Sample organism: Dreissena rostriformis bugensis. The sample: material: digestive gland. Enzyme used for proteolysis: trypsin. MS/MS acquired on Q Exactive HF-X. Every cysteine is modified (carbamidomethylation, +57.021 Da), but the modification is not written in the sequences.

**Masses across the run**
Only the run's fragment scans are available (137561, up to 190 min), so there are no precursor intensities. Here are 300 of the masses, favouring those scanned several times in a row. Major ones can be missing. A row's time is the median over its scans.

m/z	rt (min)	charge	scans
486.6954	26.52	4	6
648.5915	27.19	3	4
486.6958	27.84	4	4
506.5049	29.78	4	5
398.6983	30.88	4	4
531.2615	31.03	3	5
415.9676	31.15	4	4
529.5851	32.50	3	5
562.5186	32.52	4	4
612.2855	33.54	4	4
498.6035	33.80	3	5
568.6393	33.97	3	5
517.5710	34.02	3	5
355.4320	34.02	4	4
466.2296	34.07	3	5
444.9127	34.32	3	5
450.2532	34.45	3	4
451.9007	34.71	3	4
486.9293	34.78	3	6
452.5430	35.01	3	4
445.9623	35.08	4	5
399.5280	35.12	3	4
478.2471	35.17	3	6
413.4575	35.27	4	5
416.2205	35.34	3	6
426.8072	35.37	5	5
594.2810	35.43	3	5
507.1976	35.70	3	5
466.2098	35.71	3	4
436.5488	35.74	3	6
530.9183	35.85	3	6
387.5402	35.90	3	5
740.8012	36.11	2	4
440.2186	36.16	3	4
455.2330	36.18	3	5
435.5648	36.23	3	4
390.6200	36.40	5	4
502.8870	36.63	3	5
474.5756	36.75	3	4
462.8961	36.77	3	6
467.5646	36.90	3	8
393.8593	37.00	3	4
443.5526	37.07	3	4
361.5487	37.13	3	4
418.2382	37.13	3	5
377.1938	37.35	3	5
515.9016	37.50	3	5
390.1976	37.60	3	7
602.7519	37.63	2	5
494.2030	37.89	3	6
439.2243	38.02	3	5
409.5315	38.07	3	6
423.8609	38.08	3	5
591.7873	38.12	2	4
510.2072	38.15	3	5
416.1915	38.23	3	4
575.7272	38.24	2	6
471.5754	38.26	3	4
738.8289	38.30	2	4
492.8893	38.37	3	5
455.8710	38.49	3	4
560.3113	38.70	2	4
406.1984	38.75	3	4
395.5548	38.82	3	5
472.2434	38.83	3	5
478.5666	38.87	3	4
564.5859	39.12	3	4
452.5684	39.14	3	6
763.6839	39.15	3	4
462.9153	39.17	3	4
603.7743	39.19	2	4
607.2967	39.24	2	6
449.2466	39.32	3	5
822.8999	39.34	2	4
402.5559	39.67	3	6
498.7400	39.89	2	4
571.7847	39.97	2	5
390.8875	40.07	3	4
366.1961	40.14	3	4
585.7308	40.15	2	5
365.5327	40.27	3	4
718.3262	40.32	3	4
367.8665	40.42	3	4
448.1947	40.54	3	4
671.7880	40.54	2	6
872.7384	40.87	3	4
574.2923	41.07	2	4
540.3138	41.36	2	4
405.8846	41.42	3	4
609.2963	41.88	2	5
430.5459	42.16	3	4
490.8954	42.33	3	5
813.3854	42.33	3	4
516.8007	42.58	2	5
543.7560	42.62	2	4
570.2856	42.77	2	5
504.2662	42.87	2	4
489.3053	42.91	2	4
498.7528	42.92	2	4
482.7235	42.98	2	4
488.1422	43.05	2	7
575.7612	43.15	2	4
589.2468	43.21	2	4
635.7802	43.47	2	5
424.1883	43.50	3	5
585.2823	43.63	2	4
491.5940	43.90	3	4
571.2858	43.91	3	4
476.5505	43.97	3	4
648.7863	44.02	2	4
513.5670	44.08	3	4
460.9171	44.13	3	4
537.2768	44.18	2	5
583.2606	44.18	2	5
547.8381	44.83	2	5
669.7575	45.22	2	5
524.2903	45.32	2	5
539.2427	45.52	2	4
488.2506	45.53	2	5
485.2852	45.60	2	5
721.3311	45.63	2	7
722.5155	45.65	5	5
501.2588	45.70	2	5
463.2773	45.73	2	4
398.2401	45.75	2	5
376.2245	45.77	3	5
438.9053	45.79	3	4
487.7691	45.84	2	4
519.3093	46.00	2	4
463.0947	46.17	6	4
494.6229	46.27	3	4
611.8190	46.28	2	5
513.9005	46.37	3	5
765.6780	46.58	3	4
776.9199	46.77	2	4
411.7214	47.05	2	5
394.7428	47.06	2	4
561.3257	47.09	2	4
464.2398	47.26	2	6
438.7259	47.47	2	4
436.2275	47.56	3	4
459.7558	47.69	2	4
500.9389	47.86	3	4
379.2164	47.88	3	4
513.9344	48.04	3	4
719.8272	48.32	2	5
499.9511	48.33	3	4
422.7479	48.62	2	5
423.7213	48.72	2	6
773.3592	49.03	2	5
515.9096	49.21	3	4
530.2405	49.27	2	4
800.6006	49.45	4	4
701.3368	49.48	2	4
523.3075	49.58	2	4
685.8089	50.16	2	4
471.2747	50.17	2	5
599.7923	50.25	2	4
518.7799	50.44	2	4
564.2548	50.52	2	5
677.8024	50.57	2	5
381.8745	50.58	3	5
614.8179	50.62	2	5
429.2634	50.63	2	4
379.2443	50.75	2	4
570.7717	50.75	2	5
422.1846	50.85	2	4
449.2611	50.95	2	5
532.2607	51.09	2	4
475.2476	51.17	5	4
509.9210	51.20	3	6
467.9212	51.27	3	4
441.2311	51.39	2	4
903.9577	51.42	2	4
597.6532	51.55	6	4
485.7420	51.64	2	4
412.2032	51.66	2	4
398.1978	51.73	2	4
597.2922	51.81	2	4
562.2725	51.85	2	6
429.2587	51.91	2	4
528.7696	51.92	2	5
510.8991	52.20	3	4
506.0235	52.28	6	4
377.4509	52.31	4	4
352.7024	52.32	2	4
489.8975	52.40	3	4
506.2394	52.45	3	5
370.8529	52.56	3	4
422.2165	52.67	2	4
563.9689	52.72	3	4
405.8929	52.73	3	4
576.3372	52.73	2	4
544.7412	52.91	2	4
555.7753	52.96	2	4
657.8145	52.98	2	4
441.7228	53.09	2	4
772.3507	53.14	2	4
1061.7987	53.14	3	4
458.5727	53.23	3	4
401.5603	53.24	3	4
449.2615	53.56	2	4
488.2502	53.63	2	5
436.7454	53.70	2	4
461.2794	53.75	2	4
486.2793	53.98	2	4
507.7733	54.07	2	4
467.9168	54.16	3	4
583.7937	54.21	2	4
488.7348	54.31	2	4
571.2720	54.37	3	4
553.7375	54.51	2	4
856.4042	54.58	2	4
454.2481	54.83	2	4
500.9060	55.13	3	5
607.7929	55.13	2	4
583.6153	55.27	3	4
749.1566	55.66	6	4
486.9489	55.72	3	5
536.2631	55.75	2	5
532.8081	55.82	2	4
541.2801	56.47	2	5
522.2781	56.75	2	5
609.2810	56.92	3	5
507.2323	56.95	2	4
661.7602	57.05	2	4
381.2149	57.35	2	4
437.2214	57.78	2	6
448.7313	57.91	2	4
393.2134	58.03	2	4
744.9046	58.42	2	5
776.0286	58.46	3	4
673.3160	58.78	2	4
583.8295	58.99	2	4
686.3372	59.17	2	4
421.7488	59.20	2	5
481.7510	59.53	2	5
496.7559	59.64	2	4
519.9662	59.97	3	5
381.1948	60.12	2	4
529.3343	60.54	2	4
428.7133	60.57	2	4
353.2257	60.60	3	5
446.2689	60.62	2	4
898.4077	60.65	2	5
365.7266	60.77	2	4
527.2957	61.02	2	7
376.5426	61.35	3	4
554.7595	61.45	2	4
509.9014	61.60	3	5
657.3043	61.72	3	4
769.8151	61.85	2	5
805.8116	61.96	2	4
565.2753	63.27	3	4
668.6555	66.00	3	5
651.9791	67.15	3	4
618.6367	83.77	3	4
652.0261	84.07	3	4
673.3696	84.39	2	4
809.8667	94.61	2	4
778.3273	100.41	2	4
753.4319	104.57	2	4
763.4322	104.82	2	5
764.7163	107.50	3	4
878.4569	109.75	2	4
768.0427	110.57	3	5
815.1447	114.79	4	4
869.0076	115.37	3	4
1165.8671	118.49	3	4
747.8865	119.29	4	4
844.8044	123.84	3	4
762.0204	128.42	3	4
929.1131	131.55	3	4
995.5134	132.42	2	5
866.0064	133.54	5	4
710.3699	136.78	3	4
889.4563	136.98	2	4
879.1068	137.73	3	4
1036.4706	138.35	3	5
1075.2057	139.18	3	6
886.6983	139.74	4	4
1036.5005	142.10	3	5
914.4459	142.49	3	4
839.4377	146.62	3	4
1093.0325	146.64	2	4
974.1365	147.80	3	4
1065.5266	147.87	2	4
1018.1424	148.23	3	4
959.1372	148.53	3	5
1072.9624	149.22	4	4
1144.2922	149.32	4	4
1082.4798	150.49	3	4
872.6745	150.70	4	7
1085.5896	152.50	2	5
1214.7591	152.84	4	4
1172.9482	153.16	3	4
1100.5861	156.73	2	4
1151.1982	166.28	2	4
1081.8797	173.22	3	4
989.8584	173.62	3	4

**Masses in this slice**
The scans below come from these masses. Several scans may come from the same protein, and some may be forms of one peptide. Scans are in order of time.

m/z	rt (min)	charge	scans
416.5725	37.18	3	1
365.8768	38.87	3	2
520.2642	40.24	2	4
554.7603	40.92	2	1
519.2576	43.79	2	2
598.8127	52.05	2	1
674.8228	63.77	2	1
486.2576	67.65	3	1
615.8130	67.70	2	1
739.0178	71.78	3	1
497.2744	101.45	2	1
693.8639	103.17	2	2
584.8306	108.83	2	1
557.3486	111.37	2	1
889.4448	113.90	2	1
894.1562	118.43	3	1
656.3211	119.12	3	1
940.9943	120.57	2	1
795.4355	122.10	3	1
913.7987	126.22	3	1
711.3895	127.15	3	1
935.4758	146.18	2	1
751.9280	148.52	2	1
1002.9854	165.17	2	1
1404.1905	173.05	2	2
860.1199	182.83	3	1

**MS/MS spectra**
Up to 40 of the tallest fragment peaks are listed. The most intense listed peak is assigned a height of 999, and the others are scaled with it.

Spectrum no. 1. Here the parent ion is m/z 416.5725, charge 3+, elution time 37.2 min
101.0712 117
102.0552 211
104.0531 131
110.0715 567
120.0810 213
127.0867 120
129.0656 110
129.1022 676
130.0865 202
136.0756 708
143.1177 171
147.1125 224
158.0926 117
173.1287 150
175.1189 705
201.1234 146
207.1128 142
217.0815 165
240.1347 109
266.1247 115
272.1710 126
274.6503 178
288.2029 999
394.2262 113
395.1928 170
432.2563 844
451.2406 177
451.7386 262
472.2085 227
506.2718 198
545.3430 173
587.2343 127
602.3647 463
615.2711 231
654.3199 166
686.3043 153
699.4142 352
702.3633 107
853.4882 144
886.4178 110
Assignments: 175.1189 (y1 +R); 288.2029 (y2 +L); 432.2563 (y4 +GS); 545.3430 (y5 +L); 602.3647 (y6 +G); 699.4142 (y7 +P); 853.4882 (y9 +GP); 129.0656 (b2 +AG); 266.1247 (b3 +H); 451.2406 (b5 +KG); 274.6503 (b6^2 +P); 702.3633 (b8 +PG); 158.0926 (y1-17); 101.0712 (a2); 173.1287 (int. SL-28); 201.1234 (int. SL); 110.0715 (imm(H))
Putative peptide: AGHKGPPGLGSLR isolated at M+1 (confident)

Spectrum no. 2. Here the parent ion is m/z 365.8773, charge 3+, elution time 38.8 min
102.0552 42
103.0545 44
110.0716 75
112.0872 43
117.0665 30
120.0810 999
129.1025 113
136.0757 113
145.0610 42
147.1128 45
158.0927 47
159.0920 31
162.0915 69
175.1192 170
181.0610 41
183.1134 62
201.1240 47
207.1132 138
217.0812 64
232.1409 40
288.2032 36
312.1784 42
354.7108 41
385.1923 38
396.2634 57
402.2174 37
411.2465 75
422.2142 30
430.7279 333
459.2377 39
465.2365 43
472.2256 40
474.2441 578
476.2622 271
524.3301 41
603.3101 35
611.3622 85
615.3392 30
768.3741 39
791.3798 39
Assignments: 175.1192 (y1 +R); 288.2032 (y2 +L); 603.3101 (y5 +GEE); 396.2634 (b4); 158.0927 (y1-17); 791.3798 (b8-17); 102.0552 (imm(E)); 112.0872 (imm(R-17))
Putative peptide: KPIGPGEELR (likely)

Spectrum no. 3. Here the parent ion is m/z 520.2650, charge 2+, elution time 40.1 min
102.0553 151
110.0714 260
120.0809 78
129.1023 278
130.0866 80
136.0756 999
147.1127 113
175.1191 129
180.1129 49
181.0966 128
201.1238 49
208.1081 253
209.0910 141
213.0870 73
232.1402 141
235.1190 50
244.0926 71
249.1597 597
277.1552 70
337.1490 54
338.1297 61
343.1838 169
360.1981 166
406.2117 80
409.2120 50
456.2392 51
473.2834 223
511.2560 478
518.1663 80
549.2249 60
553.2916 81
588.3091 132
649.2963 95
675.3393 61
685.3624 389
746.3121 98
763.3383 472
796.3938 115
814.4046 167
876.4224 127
Assignments: 175.1191 (y1 +R); 232.1402 (y2 +G); 360.1981 (y3 +Q); 473.2834 (y4 +I); 588.3091 (y5 +D); 685.3624 (y6 +P); 343.1838 (y6^2); 814.4046 (y7 +E); 796.3938 (y7-18); 208.1081 (b2-18); 209.0910 (b2-17); 337.1490 (b3-18); 338.1297 (b3-17); 549.2249 (b5-18); 511.2560 (prec-18^2); 102.0553 (imm(E))
Putative peptide: QPEPDIQGR (probable)

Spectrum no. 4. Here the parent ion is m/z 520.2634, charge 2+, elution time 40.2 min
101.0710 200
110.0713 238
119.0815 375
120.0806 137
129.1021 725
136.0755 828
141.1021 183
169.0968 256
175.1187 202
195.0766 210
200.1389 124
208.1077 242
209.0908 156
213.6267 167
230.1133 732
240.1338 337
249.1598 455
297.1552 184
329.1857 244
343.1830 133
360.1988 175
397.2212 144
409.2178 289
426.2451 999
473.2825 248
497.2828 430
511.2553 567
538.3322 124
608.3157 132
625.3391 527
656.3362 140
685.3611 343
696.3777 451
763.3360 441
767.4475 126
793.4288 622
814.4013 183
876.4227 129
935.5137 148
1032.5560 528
The same precursor as scan 3 and at about the same time. Shared peaks include scan 3's y1, y3, y4, y6, y6^2 and y7.
Assignments: 175.1187 (y1 +R); 360.1988 (y3 +QG); 473.2825 (y4 +I); 685.3611 (y6 +PD); 343.1830 (y6^2); 814.4013 (y7 +E); 208.1077 (b2-18); 209.0908 (b2-17); 101.0710 (a1); 511.2553 (prec-18^2)
Putative peptide: QPEPDIQGR (confident)

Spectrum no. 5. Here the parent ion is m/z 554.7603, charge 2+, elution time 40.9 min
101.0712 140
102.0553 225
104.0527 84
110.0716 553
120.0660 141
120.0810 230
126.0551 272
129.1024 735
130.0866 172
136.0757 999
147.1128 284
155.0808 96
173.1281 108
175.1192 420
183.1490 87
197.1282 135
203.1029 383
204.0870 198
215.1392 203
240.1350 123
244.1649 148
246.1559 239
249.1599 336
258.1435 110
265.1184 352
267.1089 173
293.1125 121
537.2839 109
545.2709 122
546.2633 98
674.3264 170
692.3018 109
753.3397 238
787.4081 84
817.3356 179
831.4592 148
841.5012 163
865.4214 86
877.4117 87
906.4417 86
Assignments: nothing assigned
Putative peptide: unknown

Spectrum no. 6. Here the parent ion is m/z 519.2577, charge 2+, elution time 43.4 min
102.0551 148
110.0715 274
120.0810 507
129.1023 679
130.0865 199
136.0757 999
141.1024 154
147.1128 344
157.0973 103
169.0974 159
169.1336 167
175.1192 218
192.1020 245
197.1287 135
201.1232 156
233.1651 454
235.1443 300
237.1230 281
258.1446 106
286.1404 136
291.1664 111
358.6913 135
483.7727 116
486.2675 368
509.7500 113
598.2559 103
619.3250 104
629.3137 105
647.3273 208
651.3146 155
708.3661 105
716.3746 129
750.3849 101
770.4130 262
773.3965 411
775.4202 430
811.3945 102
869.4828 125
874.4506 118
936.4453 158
Assignments: 147.1128 (y1 +K); 716.3746 (y6); 358.6913 (y6^2); 773.3965 (y7 +G); 129.1023 (y1-18); 130.0865 (y1-17); 237.1230 (a2); 102.0551 (imm(E)); 110.0715 (imm(H)); 120.0810 (imm(F)); 136.0757 (imm(Y))
Putative peptide: TYGEHVGFK (confident)

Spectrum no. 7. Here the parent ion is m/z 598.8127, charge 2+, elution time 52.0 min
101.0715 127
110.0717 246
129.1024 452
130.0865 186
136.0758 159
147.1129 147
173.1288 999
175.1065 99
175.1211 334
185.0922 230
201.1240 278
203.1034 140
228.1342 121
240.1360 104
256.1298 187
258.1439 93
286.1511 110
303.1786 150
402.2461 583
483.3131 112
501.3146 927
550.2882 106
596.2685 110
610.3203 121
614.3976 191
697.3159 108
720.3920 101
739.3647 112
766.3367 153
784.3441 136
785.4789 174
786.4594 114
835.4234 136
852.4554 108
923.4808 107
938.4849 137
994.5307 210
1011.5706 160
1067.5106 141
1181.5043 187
Assignments: 147.1129 (y1 +K); 610.3203 (y5); 739.3647 (y6 +E); 852.4554 (y7 +L); 923.4808 (y8 +A); 994.5307 (y9 +A); 203.1034 (b2 +TT); 129.1024 (y1-18); 130.0865 (y1-17); 258.1439 (y2-17); 835.4234 (y7-17); 185.0922 (b2-18); 256.1298 (b3-18); 175.1065 (a2); 101.0715 (imm(Q)); 136.0758 (imm(Y))
Putative peptide: TTAALETAYQK (confident)
Apparently also in the isolation window: TVEEHTSPEGNIVVQR/3 at m/z 598.97, with 175.1211 (y1); 201.1240 (b2); 303.1786 (y2); 402.2461 (y3); 501.3146 (y4); 596.2685 (b5); 614.3976 (y5); 697.3159 (b6); 1181.5043 (b11)

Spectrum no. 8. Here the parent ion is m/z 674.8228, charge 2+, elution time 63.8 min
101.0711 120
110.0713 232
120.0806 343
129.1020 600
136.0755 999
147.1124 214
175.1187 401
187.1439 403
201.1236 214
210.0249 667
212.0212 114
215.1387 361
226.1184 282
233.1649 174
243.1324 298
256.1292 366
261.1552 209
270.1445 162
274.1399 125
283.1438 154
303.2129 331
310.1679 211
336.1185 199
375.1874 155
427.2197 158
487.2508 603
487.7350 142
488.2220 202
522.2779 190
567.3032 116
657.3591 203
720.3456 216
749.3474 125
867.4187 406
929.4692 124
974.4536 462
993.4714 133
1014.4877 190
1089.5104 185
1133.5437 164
Assignments: 147.1124 (y1 +K); 261.1552 (y2 +N); 487.2508 (y4 +PE); 749.3474 (y6 +FD); 974.4536 (y8 +PQ); 487.7350 (y8^2); 274.1399 (b3 +SSV); 375.1874 (b4 +T); 129.1020 (y1-18); 256.1292 (b3-18); 101.0711 (imm(Q)); 120.0806 (imm(F))
Putative peptide: SSVTPQFDPENK (confident)

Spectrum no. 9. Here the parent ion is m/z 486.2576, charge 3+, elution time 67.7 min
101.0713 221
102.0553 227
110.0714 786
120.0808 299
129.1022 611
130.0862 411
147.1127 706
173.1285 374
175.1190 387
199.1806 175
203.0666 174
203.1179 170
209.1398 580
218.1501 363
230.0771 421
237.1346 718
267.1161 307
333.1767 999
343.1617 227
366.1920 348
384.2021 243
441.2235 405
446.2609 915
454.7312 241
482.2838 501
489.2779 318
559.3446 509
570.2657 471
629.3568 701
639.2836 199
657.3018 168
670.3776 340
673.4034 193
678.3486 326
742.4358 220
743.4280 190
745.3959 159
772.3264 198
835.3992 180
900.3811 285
Assignments: 175.1190 (y1 +R); 489.2779 (y5); 745.3959 (y9); 173.1285 (a2); 110.0714 (imm(H)); 120.0808 (imm(F))
Putative peptide: SLFGHAVGGAAGAVSR (possible)
Apparently also in the isolation window: HVFGESDQLIGEK/3 at m/z 486.91, with 147.1127 (y1); 237.1346 (b2); 333.1767 (y3); 384.2021 (b3); 441.2235 (b4); 446.2609 (y4); 559.3446 (y5); 570.2657 (b5); 657.3018 (b6); 772.3264 (b7); 900.3811 (b8)

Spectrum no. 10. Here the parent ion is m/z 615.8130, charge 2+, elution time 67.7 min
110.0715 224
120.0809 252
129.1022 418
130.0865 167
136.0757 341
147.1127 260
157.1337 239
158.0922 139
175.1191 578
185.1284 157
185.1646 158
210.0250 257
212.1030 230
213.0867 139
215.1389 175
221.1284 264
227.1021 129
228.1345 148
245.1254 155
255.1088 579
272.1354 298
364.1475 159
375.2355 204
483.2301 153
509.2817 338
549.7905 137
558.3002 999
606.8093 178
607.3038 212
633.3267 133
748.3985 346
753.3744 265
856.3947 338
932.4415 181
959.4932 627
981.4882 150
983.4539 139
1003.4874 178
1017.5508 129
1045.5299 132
Assignments: 175.1191 (y1 +R); 375.2355 (y3 +IS); 748.3985 (y6 +PFE); 959.4932 (y8 +PN); 558.3002 (y9^2 +R); 272.1354 (b2 +DR); 483.2301 (b4 +PN); 856.3947 (b7 +PFE); 158.0922 (y1-17); 245.1254 (y2-17); 549.7905 (y9-17^2); 255.1088 (b2-17); 606.8093 (prec-18^2); 607.3038 (prec-17^2); 212.1030 (int. PN); 120.0809 (imm(F))
Putative peptide: DRPNPFEISR (confident)

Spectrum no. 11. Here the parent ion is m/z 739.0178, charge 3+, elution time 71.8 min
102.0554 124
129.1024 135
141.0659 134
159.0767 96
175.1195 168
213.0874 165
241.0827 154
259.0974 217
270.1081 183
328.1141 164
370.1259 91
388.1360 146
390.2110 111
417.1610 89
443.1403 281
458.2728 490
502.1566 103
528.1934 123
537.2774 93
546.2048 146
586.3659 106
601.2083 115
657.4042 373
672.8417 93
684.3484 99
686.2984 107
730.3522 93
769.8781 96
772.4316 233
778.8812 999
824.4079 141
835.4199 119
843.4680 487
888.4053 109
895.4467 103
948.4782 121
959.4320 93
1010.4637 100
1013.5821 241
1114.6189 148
Assignments: 175.1195 (y1 +R); 458.2728 (y4 +PSV); 586.3659 (y5 +K); 657.4042 (y6 +A); 772.4316 (y7 +D); 843.4680 (y8 +A); 1013.5821 (y10 +GI); 1114.6189 (y11 +T); 672.8417 (y13^2 +DD); 730.3522 (y14^2 +D); 778.8812 (y15^2 +P); 835.4199 (y16^2 +I); 159.0767 (b2 +GT); 417.1610 (b4 +EE); 546.2048 (b5 +E); 769.8781 (y15-18^2); 141.0659 (b2-18); 270.1081 (b3-18); 528.1934 (b5-18); 213.0874 (int. PD); 328.1141 (int. PDD); 370.1259 (int. EEE-18); 388.1360 (int. EEE); 443.1403 (int. PDDD); 601.2083 (int. PDDDTG); 102.0554 (imm(E))
Putative peptide: GTEEEIPDDDTGIADAKPSVR (confident)

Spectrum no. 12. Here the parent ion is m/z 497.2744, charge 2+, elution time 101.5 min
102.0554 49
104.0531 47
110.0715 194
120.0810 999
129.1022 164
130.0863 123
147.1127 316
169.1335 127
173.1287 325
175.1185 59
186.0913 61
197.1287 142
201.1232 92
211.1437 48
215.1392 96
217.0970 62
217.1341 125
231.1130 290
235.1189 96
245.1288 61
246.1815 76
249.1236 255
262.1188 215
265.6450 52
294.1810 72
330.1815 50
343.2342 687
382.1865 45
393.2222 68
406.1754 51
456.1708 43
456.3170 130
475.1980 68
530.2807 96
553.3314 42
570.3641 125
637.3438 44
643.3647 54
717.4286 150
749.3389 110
Assignments: 147.1127 (y1 +K); 246.1815 (y2 +V); 343.2342 (y3 +P); 456.3170 (y4 +I); 570.3641 (y5 +N); 717.4286 (y6 +F); 129.1022 (y1-18); 130.0863 (y1-17); 553.3314 (y5-17); 406.1754 (b3-18); 102.0554 (a1); 249.1236 (a2); 169.1335 (int. PV-28); 197.1287 (int. PV); 211.1437 (int. IP); 262.1188 (int. FN); 120.0810 (imm(F))
Putative peptide: EFFNIPVK (confident)

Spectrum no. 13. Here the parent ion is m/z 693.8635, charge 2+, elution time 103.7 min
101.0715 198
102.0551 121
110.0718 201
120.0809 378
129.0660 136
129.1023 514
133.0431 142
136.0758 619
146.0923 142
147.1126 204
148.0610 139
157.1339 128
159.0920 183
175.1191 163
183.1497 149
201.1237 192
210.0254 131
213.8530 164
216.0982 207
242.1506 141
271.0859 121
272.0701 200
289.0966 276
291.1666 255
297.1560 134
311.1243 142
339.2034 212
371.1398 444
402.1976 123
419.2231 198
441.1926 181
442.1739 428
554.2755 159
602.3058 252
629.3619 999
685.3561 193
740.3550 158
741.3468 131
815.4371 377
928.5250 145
Assignments: 147.1126 (y1 +K); 291.1666 (y3 +SG); 419.2231 (y4 +Q); 629.3619 (y6 +PL); 815.4371 (y7 +W); 928.5250 (y8 +L); 289.0966 (b2 +QC); 129.1023 (y1-18); 402.1976 (y4-17); 271.0859 (b2-18); 272.0701 (b2-17); 371.1398 (b3-17); 441.1926 (b4-18); 442.1739 (b4-17); 554.2755 (b5-18); 740.3550 (b6-18); 101.0715 (a1); 685.3561 (prec-17^2); 216.0982 (int. QS); 242.1506 (int. LQ); 339.2034 (int. PLQ); 133.0431 (imm(C(cam))); 159.0920 (imm(W))
Putative peptide: QCVALWPLQSGK (confident)

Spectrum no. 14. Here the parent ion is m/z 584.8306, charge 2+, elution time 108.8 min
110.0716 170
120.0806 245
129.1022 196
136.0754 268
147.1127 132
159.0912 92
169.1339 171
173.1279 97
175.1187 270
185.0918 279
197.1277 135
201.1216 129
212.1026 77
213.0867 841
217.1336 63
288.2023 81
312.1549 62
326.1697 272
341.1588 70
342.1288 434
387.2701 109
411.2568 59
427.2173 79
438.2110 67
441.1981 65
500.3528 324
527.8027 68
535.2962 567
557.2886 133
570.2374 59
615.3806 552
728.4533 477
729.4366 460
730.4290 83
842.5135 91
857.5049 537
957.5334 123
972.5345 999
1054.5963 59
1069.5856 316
Assignments: 175.1187 (y1 +R); 288.2023 (y2 +L); 387.2701 (y3 +V); 500.3528 (y4 +L); 615.3806 (y5 +D); 857.5049 (y7 +EI); 972.5345 (y8 +D); 1069.5856 (y9 +P); 535.2962 (y9^2); 197.1277 (b2 +VP); 312.1549 (b3 +D); 441.1981 (b4 +E); 169.1339 (a2); 185.0918 (int. PD-28); 213.0867 (int. PD); 342.1288 (int. PDE); 570.2374 (int. PDEID)
Putative peptide: VPDEIDLVLR (confident)

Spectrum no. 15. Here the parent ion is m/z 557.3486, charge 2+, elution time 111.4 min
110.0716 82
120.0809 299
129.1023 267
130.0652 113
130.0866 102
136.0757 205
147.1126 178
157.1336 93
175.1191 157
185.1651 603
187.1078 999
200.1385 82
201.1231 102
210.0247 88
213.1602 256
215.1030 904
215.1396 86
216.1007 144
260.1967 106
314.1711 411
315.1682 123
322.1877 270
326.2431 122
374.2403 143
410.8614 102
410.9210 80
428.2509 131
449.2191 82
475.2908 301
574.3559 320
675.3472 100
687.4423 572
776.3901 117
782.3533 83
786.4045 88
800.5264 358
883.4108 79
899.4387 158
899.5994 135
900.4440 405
Assignments: 147.1126 (y1 +K); 260.1967 (y2 +I); 374.2403 (y3 +N); 475.2908 (y4 +T); 574.3559 (y5 +V); 687.4423 (y6 +L); 800.5264 (y7 +L); 899.5994 (y8 +V); 215.1030 (b2 +DV); 314.1711 (b3 +V); 129.1023 (y1-18); 130.0866 (y1-17); 187.1078 (a2); 185.1651 (int. VL-28); 201.1231 (int. VT); 213.1602 (int. VL); 315.1682 (int. VTN); 326.2431 (int. VLL); 428.2509 (int. LVTN)
Putative peptide: DVVLLVTNIK (confident)

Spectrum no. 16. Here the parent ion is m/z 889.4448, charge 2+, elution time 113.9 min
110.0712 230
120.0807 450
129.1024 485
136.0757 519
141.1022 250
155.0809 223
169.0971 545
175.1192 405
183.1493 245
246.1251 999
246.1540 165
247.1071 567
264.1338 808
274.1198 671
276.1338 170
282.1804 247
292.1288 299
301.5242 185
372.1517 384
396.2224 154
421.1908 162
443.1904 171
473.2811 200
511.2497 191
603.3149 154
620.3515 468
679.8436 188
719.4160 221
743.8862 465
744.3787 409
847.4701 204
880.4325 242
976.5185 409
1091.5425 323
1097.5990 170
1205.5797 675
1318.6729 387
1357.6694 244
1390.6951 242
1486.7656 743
Assignments: 175.1192 (y1 +R); 246.1540 (y2 +A); 473.2811 (y4 +NL); 620.3515 (y5 +F); 719.4160 (y6 +V); 847.4701 (y7 +Q); 976.5185 (y8 +E); 1091.5425 (y9 +D); 1205.5797 (y10 +N); 1318.6729 (y11 +L); 1486.7656 (y13 +PA); 743.8862 (y13^2); 292.1288 (b2 +QY); 603.3149 (y5-17); 274.1198 (b2-18); 372.1517 (b3-17); 443.1904 (b4-17); 264.1338 (a2); 880.4325 (prec-18^2); 141.1022 (int. PA-28); 169.0971 (int. PA); 282.1804 (int. PAL); 396.2224 (int. PALN); 511.2497 (int. PALND); 120.0807 (imm(F)); 136.0757 (imm(Y))
Putative peptide: QYPALNDEQVFNLAR (confident)

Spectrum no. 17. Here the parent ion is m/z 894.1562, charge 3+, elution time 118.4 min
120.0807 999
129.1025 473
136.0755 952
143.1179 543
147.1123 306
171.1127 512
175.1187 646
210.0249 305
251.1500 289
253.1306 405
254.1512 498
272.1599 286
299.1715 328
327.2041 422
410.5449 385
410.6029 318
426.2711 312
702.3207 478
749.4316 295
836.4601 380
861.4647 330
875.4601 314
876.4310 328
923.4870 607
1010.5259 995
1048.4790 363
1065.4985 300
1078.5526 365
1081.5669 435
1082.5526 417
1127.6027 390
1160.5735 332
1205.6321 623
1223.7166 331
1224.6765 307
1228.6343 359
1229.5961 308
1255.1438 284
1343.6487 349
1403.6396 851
Assignments: 175.1187 (y1 +R); 749.4316 (y6); 836.4601 (y7 +S); 923.4870 (y8 +S); 1010.5259 (y9 +S); 1081.5669 (y10 +A); 1228.6343 (y11 +F); 1343.6487 (y12 +D); 1127.6027 (y21^2); 1205.6321 (y23^2 +GV); 171.1127 (b2 +GL); 327.2041 (b4 +VG); 426.2711 (b5 +V); 1223.7166 (b13); 143.1179 (a2); 120.0807 (imm(F))
Putative peptide: GLVGVVTRPTSGVIDFASSSFEGIKR isolated at M+1 (confident)

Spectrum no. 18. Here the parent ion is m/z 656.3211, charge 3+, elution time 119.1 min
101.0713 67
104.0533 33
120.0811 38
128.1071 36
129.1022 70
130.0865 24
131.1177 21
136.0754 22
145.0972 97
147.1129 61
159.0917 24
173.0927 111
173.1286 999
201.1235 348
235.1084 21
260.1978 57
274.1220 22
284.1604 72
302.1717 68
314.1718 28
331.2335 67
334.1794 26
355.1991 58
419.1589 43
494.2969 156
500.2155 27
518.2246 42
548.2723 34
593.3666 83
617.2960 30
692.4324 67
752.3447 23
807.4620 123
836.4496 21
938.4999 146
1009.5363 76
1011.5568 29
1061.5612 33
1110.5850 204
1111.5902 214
Assignments: 147.1129 (y1 +K); 836.4496 (y7); 1061.5612 (y9 +PQ); 274.1220 (b2 +LC); 129.1022 (y1-18); 130.0865 (y1-17); 101.0713 (imm(Q)); 120.0811 (imm(F)); 159.0917 (imm(W))
Putative peptide: LCNAFWNPQEFLDGKK (probable)
Apparently also in the isolation window: TVTAMDVVYALK/2 at m/z 655.85, with 201.1235 (b2); 260.1978 (y2); 302.1717 (b3); 331.2335 (y3); 494.2969 (y4); 593.3666 (y5); 692.4324 (y6); 807.4620 (y7); 938.4999 (y8); 1009.5363 (y9); 1110.5850 (y10)

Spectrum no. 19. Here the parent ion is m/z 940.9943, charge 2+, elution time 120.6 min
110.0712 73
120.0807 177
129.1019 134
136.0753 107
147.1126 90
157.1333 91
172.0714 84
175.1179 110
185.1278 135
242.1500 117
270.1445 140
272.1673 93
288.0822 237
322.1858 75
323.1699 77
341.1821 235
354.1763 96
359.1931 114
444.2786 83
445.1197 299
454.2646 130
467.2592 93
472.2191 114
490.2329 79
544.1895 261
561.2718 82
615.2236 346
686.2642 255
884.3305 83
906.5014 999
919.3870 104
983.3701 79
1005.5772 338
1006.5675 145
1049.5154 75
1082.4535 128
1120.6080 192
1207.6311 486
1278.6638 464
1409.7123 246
Assignments: 175.1179 (y1 +R); 322.1858 (y2 +F); 906.5014 (y8); 1005.5772 (y9 +V); 1120.6080 (y10 +D); 1207.6311 (y11 +S); 1278.6638 (y12 +A); 1409.7123 (y13 +M); 185.1278 (b2 +AI); 359.1931 (b4 +SS); 341.1821 (b4-18); 454.2646 (b5-18); 157.1333 (a2); 120.0807 (imm(F))
Putative peptide: AISSLMASDVPSTTVVFR (confident)

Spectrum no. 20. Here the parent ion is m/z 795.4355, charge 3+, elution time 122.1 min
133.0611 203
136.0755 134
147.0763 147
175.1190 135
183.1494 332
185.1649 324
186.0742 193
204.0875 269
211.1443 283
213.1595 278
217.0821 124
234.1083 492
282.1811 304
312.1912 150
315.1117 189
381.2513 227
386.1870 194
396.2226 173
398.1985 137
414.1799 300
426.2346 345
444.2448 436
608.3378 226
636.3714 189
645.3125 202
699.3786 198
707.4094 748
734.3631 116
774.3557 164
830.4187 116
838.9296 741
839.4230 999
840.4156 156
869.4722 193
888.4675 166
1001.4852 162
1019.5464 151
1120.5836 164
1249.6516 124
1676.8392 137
Assignments: 175.1190 (y1 +R); 645.3125 (y6); 774.3557 (y7 +E); 1001.4852 (y9 +NI); 1676.8392 (y16); 838.9296 (y16^2); 888.4675 (y17^2 +V); 213.1595 (b2 +LV); 830.4187 (y16-17^2); 185.1649 (a2); 282.1811 (int. PLA); 312.1912 (int. PLT); 381.2513 (int. PLAV); 396.2226 (int. NPLA); 414.1799 (int. PGMQ); 426.2346 (int. PLTGG)
Putative peptide: LVNPLAVPLTGGHLNIEGPGMQR isolated at M+1 (probable)

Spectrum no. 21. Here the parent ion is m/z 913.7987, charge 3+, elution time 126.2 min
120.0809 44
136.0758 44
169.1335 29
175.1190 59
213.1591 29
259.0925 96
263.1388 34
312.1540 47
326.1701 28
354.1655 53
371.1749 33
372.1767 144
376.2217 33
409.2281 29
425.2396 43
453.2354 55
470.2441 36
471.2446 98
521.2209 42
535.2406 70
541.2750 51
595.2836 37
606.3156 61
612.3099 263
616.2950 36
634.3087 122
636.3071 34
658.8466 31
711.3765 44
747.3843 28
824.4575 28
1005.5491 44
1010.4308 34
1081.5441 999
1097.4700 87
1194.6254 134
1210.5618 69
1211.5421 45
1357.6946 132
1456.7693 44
Assignments: 175.1190 (y1 +R); 636.3071 (y5); 1010.4308 (y8 +CVD); 1097.4700 (y9 +S); 1210.5618 (y10 +L); 425.2396 (b8^2); 1005.5491 (b10 +GV); 658.8466 (b13^2 +PVD); 120.0809 (imm(F))
Putative peptide: IQHGGLKDGVPVDLVLSCVDNFEAR isolated at M+1 (probable)

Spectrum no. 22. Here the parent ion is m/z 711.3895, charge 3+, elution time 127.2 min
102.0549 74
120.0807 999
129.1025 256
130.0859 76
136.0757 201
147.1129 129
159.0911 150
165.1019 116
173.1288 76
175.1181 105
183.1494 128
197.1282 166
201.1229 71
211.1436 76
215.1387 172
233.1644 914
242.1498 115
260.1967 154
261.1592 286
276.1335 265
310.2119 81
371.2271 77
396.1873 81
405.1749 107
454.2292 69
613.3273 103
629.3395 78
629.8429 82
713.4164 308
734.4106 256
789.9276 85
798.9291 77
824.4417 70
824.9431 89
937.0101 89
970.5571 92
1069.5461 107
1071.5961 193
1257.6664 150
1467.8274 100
Assignments: 147.1129 (y1 +K); 260.1967 (y2 +I); 713.4164 (y6); 970.5571 (y8 +EK); 1071.5961 (y9 +T); 1257.6664 (y10 +W); 629.3395 (y10^2); 1467.8274 (y12 +PL); 734.4106 (y12^2); 798.9291 (y13^2 +E); 261.1592 (b2 +FI); 129.1025 (y1-18); 130.0859 (y1-17); 371.2271 (y3-18); 789.9276 (y13-18^2); 233.1644 (a2); 183.1494 (int. PL-28); 211.1436 (int. PL); 276.1335 (int. FQ); 405.1749 (int. FQE); 454.2292 (int. PNIE); 102.0549 (imm(E)); 120.0807 (imm(F)); 159.0911 (imm(W)); 629.8429 (y10^2 13C)
Putative peptide: FIFQEPLWTEKPNIEIK (probable)

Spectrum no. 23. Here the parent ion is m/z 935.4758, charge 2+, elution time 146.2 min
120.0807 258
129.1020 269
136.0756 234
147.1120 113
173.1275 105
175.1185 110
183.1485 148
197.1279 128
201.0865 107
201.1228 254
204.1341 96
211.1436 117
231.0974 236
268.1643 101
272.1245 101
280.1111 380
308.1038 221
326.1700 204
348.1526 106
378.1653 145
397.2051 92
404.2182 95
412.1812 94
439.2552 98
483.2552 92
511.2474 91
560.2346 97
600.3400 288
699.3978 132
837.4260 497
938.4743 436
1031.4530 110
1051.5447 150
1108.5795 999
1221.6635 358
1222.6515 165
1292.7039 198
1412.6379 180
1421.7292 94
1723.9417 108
Assignments: 175.1185 (y1 +R); 837.4260 (y7); 938.4743 (y8 +T); 1108.5795 (y10 +GL); 1221.6635 (y11 +L); 1292.7039 (y12 +A); 231.0974 (b2 +TE); 378.1653 (b3 +F); 560.2346 (b5-18); 201.0865 (int. AE); 272.1245 (int. AEA); 348.1526 (int. EFA); 120.0807 (imm(F))
Putative peptide: TEFAEALGLTPTSMFVR (confident)

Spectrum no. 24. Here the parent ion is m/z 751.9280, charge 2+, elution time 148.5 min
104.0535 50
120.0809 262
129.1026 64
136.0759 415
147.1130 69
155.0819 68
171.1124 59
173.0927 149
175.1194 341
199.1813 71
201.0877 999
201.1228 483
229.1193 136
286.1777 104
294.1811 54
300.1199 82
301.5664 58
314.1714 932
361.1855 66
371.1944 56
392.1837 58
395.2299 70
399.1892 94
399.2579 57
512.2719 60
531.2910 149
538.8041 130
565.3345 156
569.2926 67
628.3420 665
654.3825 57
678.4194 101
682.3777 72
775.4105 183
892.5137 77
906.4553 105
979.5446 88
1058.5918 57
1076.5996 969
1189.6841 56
Assignments: 147.1130 (y1 +K); 294.1811 (y2 +F); 395.2299 (y3 +T); 565.3345 (y5 +GL); 678.4194 (y6 +L); 892.5137 (y8 +DV); 979.5446 (y9 +S); 1076.5996 (y10 +P); 538.8041 (y10^2); 1189.6841 (y11 +L); 201.0877 (b2 +AE); 314.1714 (b3 +L); 129.1026 (y1-18); 1058.5918 (y10-18); 173.0927 (a2); 286.1777 (a3); 171.1124 (int. LG); 300.1199 (int. PSD); 399.1892 (int. PSDV); 512.2719 (int. PSDVL); 569.2926 (int. PSDVLG); 120.0809 (imm(F))
Putative peptide: AELLPSDVLGLTFK (confident)

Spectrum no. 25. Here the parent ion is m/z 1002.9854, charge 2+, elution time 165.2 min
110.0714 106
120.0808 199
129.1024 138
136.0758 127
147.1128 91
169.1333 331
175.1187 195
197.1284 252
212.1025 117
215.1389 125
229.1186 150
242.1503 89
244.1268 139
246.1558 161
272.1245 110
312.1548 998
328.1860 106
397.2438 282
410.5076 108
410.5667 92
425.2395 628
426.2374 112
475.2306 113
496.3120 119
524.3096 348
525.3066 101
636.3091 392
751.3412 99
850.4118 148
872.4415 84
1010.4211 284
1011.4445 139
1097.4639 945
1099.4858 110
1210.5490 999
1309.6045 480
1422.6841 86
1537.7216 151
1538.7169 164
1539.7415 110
Assignments: 175.1187 (y1 +R); 246.1558 (y2 +A); 636.3091 (y5 +NFE); 751.3412 (y6 +D); 850.4118 (y7 +V); 1010.4211 (y8 +C); 1097.4639 (y9 +S); 1210.5490 (y10 +L); 1309.6045 (y11 +V); 1422.6841 (y12 +L); 1537.7216 (y13 +D); 272.1245 (b3 +DGV); 244.1268 (a3); 169.1333 (int. VP-28); 197.1284 (int. VP); 229.1186 (int. DL); 312.1548 (int. PVD); 328.1860 (int. VDL); 425.2395 (int. PVDL); 524.3096 (int. PVDLV); 120.0808 (imm(F)); 1538.7169 (y13 13C)
Putative peptide: DGVPVDLVLSCVDNFEAR (confident)

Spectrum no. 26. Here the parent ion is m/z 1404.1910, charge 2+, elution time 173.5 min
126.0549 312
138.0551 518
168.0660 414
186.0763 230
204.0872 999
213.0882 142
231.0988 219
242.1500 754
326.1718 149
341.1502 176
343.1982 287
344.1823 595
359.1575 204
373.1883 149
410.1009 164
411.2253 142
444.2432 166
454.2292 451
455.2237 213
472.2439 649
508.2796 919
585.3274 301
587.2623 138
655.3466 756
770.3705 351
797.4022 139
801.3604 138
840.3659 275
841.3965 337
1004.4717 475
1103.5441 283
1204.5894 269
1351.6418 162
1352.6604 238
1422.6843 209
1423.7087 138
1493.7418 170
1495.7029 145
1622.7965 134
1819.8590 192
Assignments: nothing assigned
Putative peptide: none found

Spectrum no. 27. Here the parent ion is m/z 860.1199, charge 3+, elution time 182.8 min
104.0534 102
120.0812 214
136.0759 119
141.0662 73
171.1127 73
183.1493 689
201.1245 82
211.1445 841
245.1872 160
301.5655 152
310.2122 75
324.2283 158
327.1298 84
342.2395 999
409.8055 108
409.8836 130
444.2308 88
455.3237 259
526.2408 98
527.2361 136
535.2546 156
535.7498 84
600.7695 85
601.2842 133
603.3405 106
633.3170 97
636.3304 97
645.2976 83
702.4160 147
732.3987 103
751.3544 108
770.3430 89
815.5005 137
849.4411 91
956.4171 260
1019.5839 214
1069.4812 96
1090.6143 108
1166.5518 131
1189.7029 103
Assignments: 603.3405 (y5); 702.4160 (y6 +V); 815.5005 (y7 +L); 1019.5839 (y9 +GF); 1090.6143 (y10 +A); 1189.7029 (y11 +V); 770.3430 (b8-18); 1069.4812 (b11-18); 104.0534 (imm(M)); 120.0812 (imm(F))
Putative peptide: EGVCAASLPTTMAVVAGFLVQNTLK isolated at M+1 (probable)

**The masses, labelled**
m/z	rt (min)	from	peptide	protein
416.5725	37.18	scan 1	AGHKGPPGLGSLR isolated at M+1	NAD(P)H oxidase (H2O2-forming) (A0A9D4KBW9)
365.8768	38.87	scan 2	KPIGPGEELR (uncertain)	Transglutaminase-like domain-containing protein (A0A9D4E8L1), if the peptide is right
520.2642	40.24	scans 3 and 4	QPEPDIQGR	VWFA domain-containing protein (A0A9D4KIE8)
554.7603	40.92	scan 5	unlabelled	-
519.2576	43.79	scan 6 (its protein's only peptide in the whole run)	TYGEHVGFK	Glycosyl transferase CAP10 domain-containing protein (A0A9D4GVH8) (rests on one peptide)
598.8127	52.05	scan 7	TTAALETAYQK	Uncharacterized protein (A0A9D4RH05)
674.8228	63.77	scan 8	SSVTPQFDPENK	NAD(P)H oxidase (H2O2-forming) (A0A9D4KBW9)
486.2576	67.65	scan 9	SLFGHAVGGAAGAVSR (uncertain)	Uncharacterized protein (A0A9D4RH05), if the peptide is right
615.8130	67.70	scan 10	DRPNPFEISR	NAD(P)H oxidase (H2O2-forming) (A0A9D4KBW9)
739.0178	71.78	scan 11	GTEEEIPDDDTGIADAKPSVR	VWFA domain-containing protein (A0A9D4KIE8)
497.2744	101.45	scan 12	EFFNIPVK	NAD(P)H oxidase (H2O2-forming) (A0A9D4KBW9)
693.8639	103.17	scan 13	QCVALWPLQSGK	Uncharacterized protein (A0A9D4RH05)
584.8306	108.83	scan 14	VPDEIDLVLR	NAD(P)H oxidase (H2O2-forming) (A0A9D4KBW9)
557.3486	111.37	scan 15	DVVLLVTNIK	NAD(P)H oxidase (H2O2-forming) (A0A9D4KBW9)
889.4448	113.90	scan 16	QYPALNDEQVFNLAR	NAD(P)H oxidase (H2O2-forming) (A0A9D4KBW9)
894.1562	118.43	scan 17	GLVGVVTRPTSGVIDFASSSFEGIKR isolated at M+1	Uncharacterized protein (A0A9D4RH05)
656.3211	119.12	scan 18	LCNAFWNPQEFLDGKK	NAD(P)H oxidase (H2O2-forming) (A0A9D4KBW9)
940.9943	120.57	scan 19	AISSLMASDVPSTTVVFR	Pyridoxal-dependent decarboxylase domain-containing protein 1 (A0A9D4LU58)
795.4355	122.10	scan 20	LVNPLAVPLTGGHLNIEGPGMQR isolated at M+1	Transglutaminase-like domain-containing protein (A0A9D4E8L1)
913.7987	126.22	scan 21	IQHGGLKDGVPVDLVLSCVDNFEAR isolated at M+1	Ubiquitin-like modifier-activating enzyme 5 (A0A9D4DKB6)
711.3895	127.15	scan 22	FIFQEPLWTEKPNIEIK	Transglutaminase-like domain-containing protein (A0A9D4E8L1)
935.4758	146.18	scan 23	TEFAEALGLTPTSMFVR	NAD(P)H oxidase (H2O2-forming) (A0A9D4KBW9)
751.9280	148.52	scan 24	AELLPSDVLGLTFK	NAD(P)H oxidase (H2O2-forming) (A0A9D4KBW9)
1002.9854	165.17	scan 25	DGVPVDLVLSCVDNFEAR	Ubiquitin-like modifier-activating enzyme 5 (A0A9D4DKB6)
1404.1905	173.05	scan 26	unlabelled	-
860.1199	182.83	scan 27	EGVCAASLPTTMAVVAGFLVQNTLK isolated at M+1	Ubiquitin-like modifier-activating enzyme 5 (A0A9D4DKB6)

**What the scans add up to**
- Scans 1, 8, 10, 12, 14, 15, 16, 18, 23 and 24: 10 peptides of NAD(P)H oxidase (H2O2-forming) (DPMN_110068, A0A9D4KBW9, Dreissena polymorpha). These scans cover residues 97-119, 147-166, 302-316, 414-429, 610-619, 789-798, 887-903 and 1297-1310 of its 1379 residues.
- Scans 3, 4 and 11: 2 peptides of VWFA domain-containing protein (DPMN_113953, A0A9D4KIE8, Dreissena polymorpha). These scans cover residues 25-45 and 658-666 of its 757 residues.
- Scans 7, 13 and 17: 3 peptides of Uncharacterized protein (DPMN_029311, A0A9D4RH05, Dreissena polymorpha). These scans cover residues 297-308, 529-539 and 953-978 of its 1128 residues. Scan 9 may belong here too.
- Scans 20 and 22: 2 peptides of Transglutaminase-like domain-containing protein (DPMN_176561, A0A9D4E8L1, Dreissena polymorpha). These scans cover residues 632-648 and 665-687 of its 745 residues. Scan 2 may belong here too.
- Scans 21, 25 and 27: 3 peptides of Ubiquitin-like modifier-activating enzyme 5 (DPMN_185405, A0A9D4DKB6, Dreissena polymorpha). These scans cover residues 157-181 and 240-264 of its 398 residues.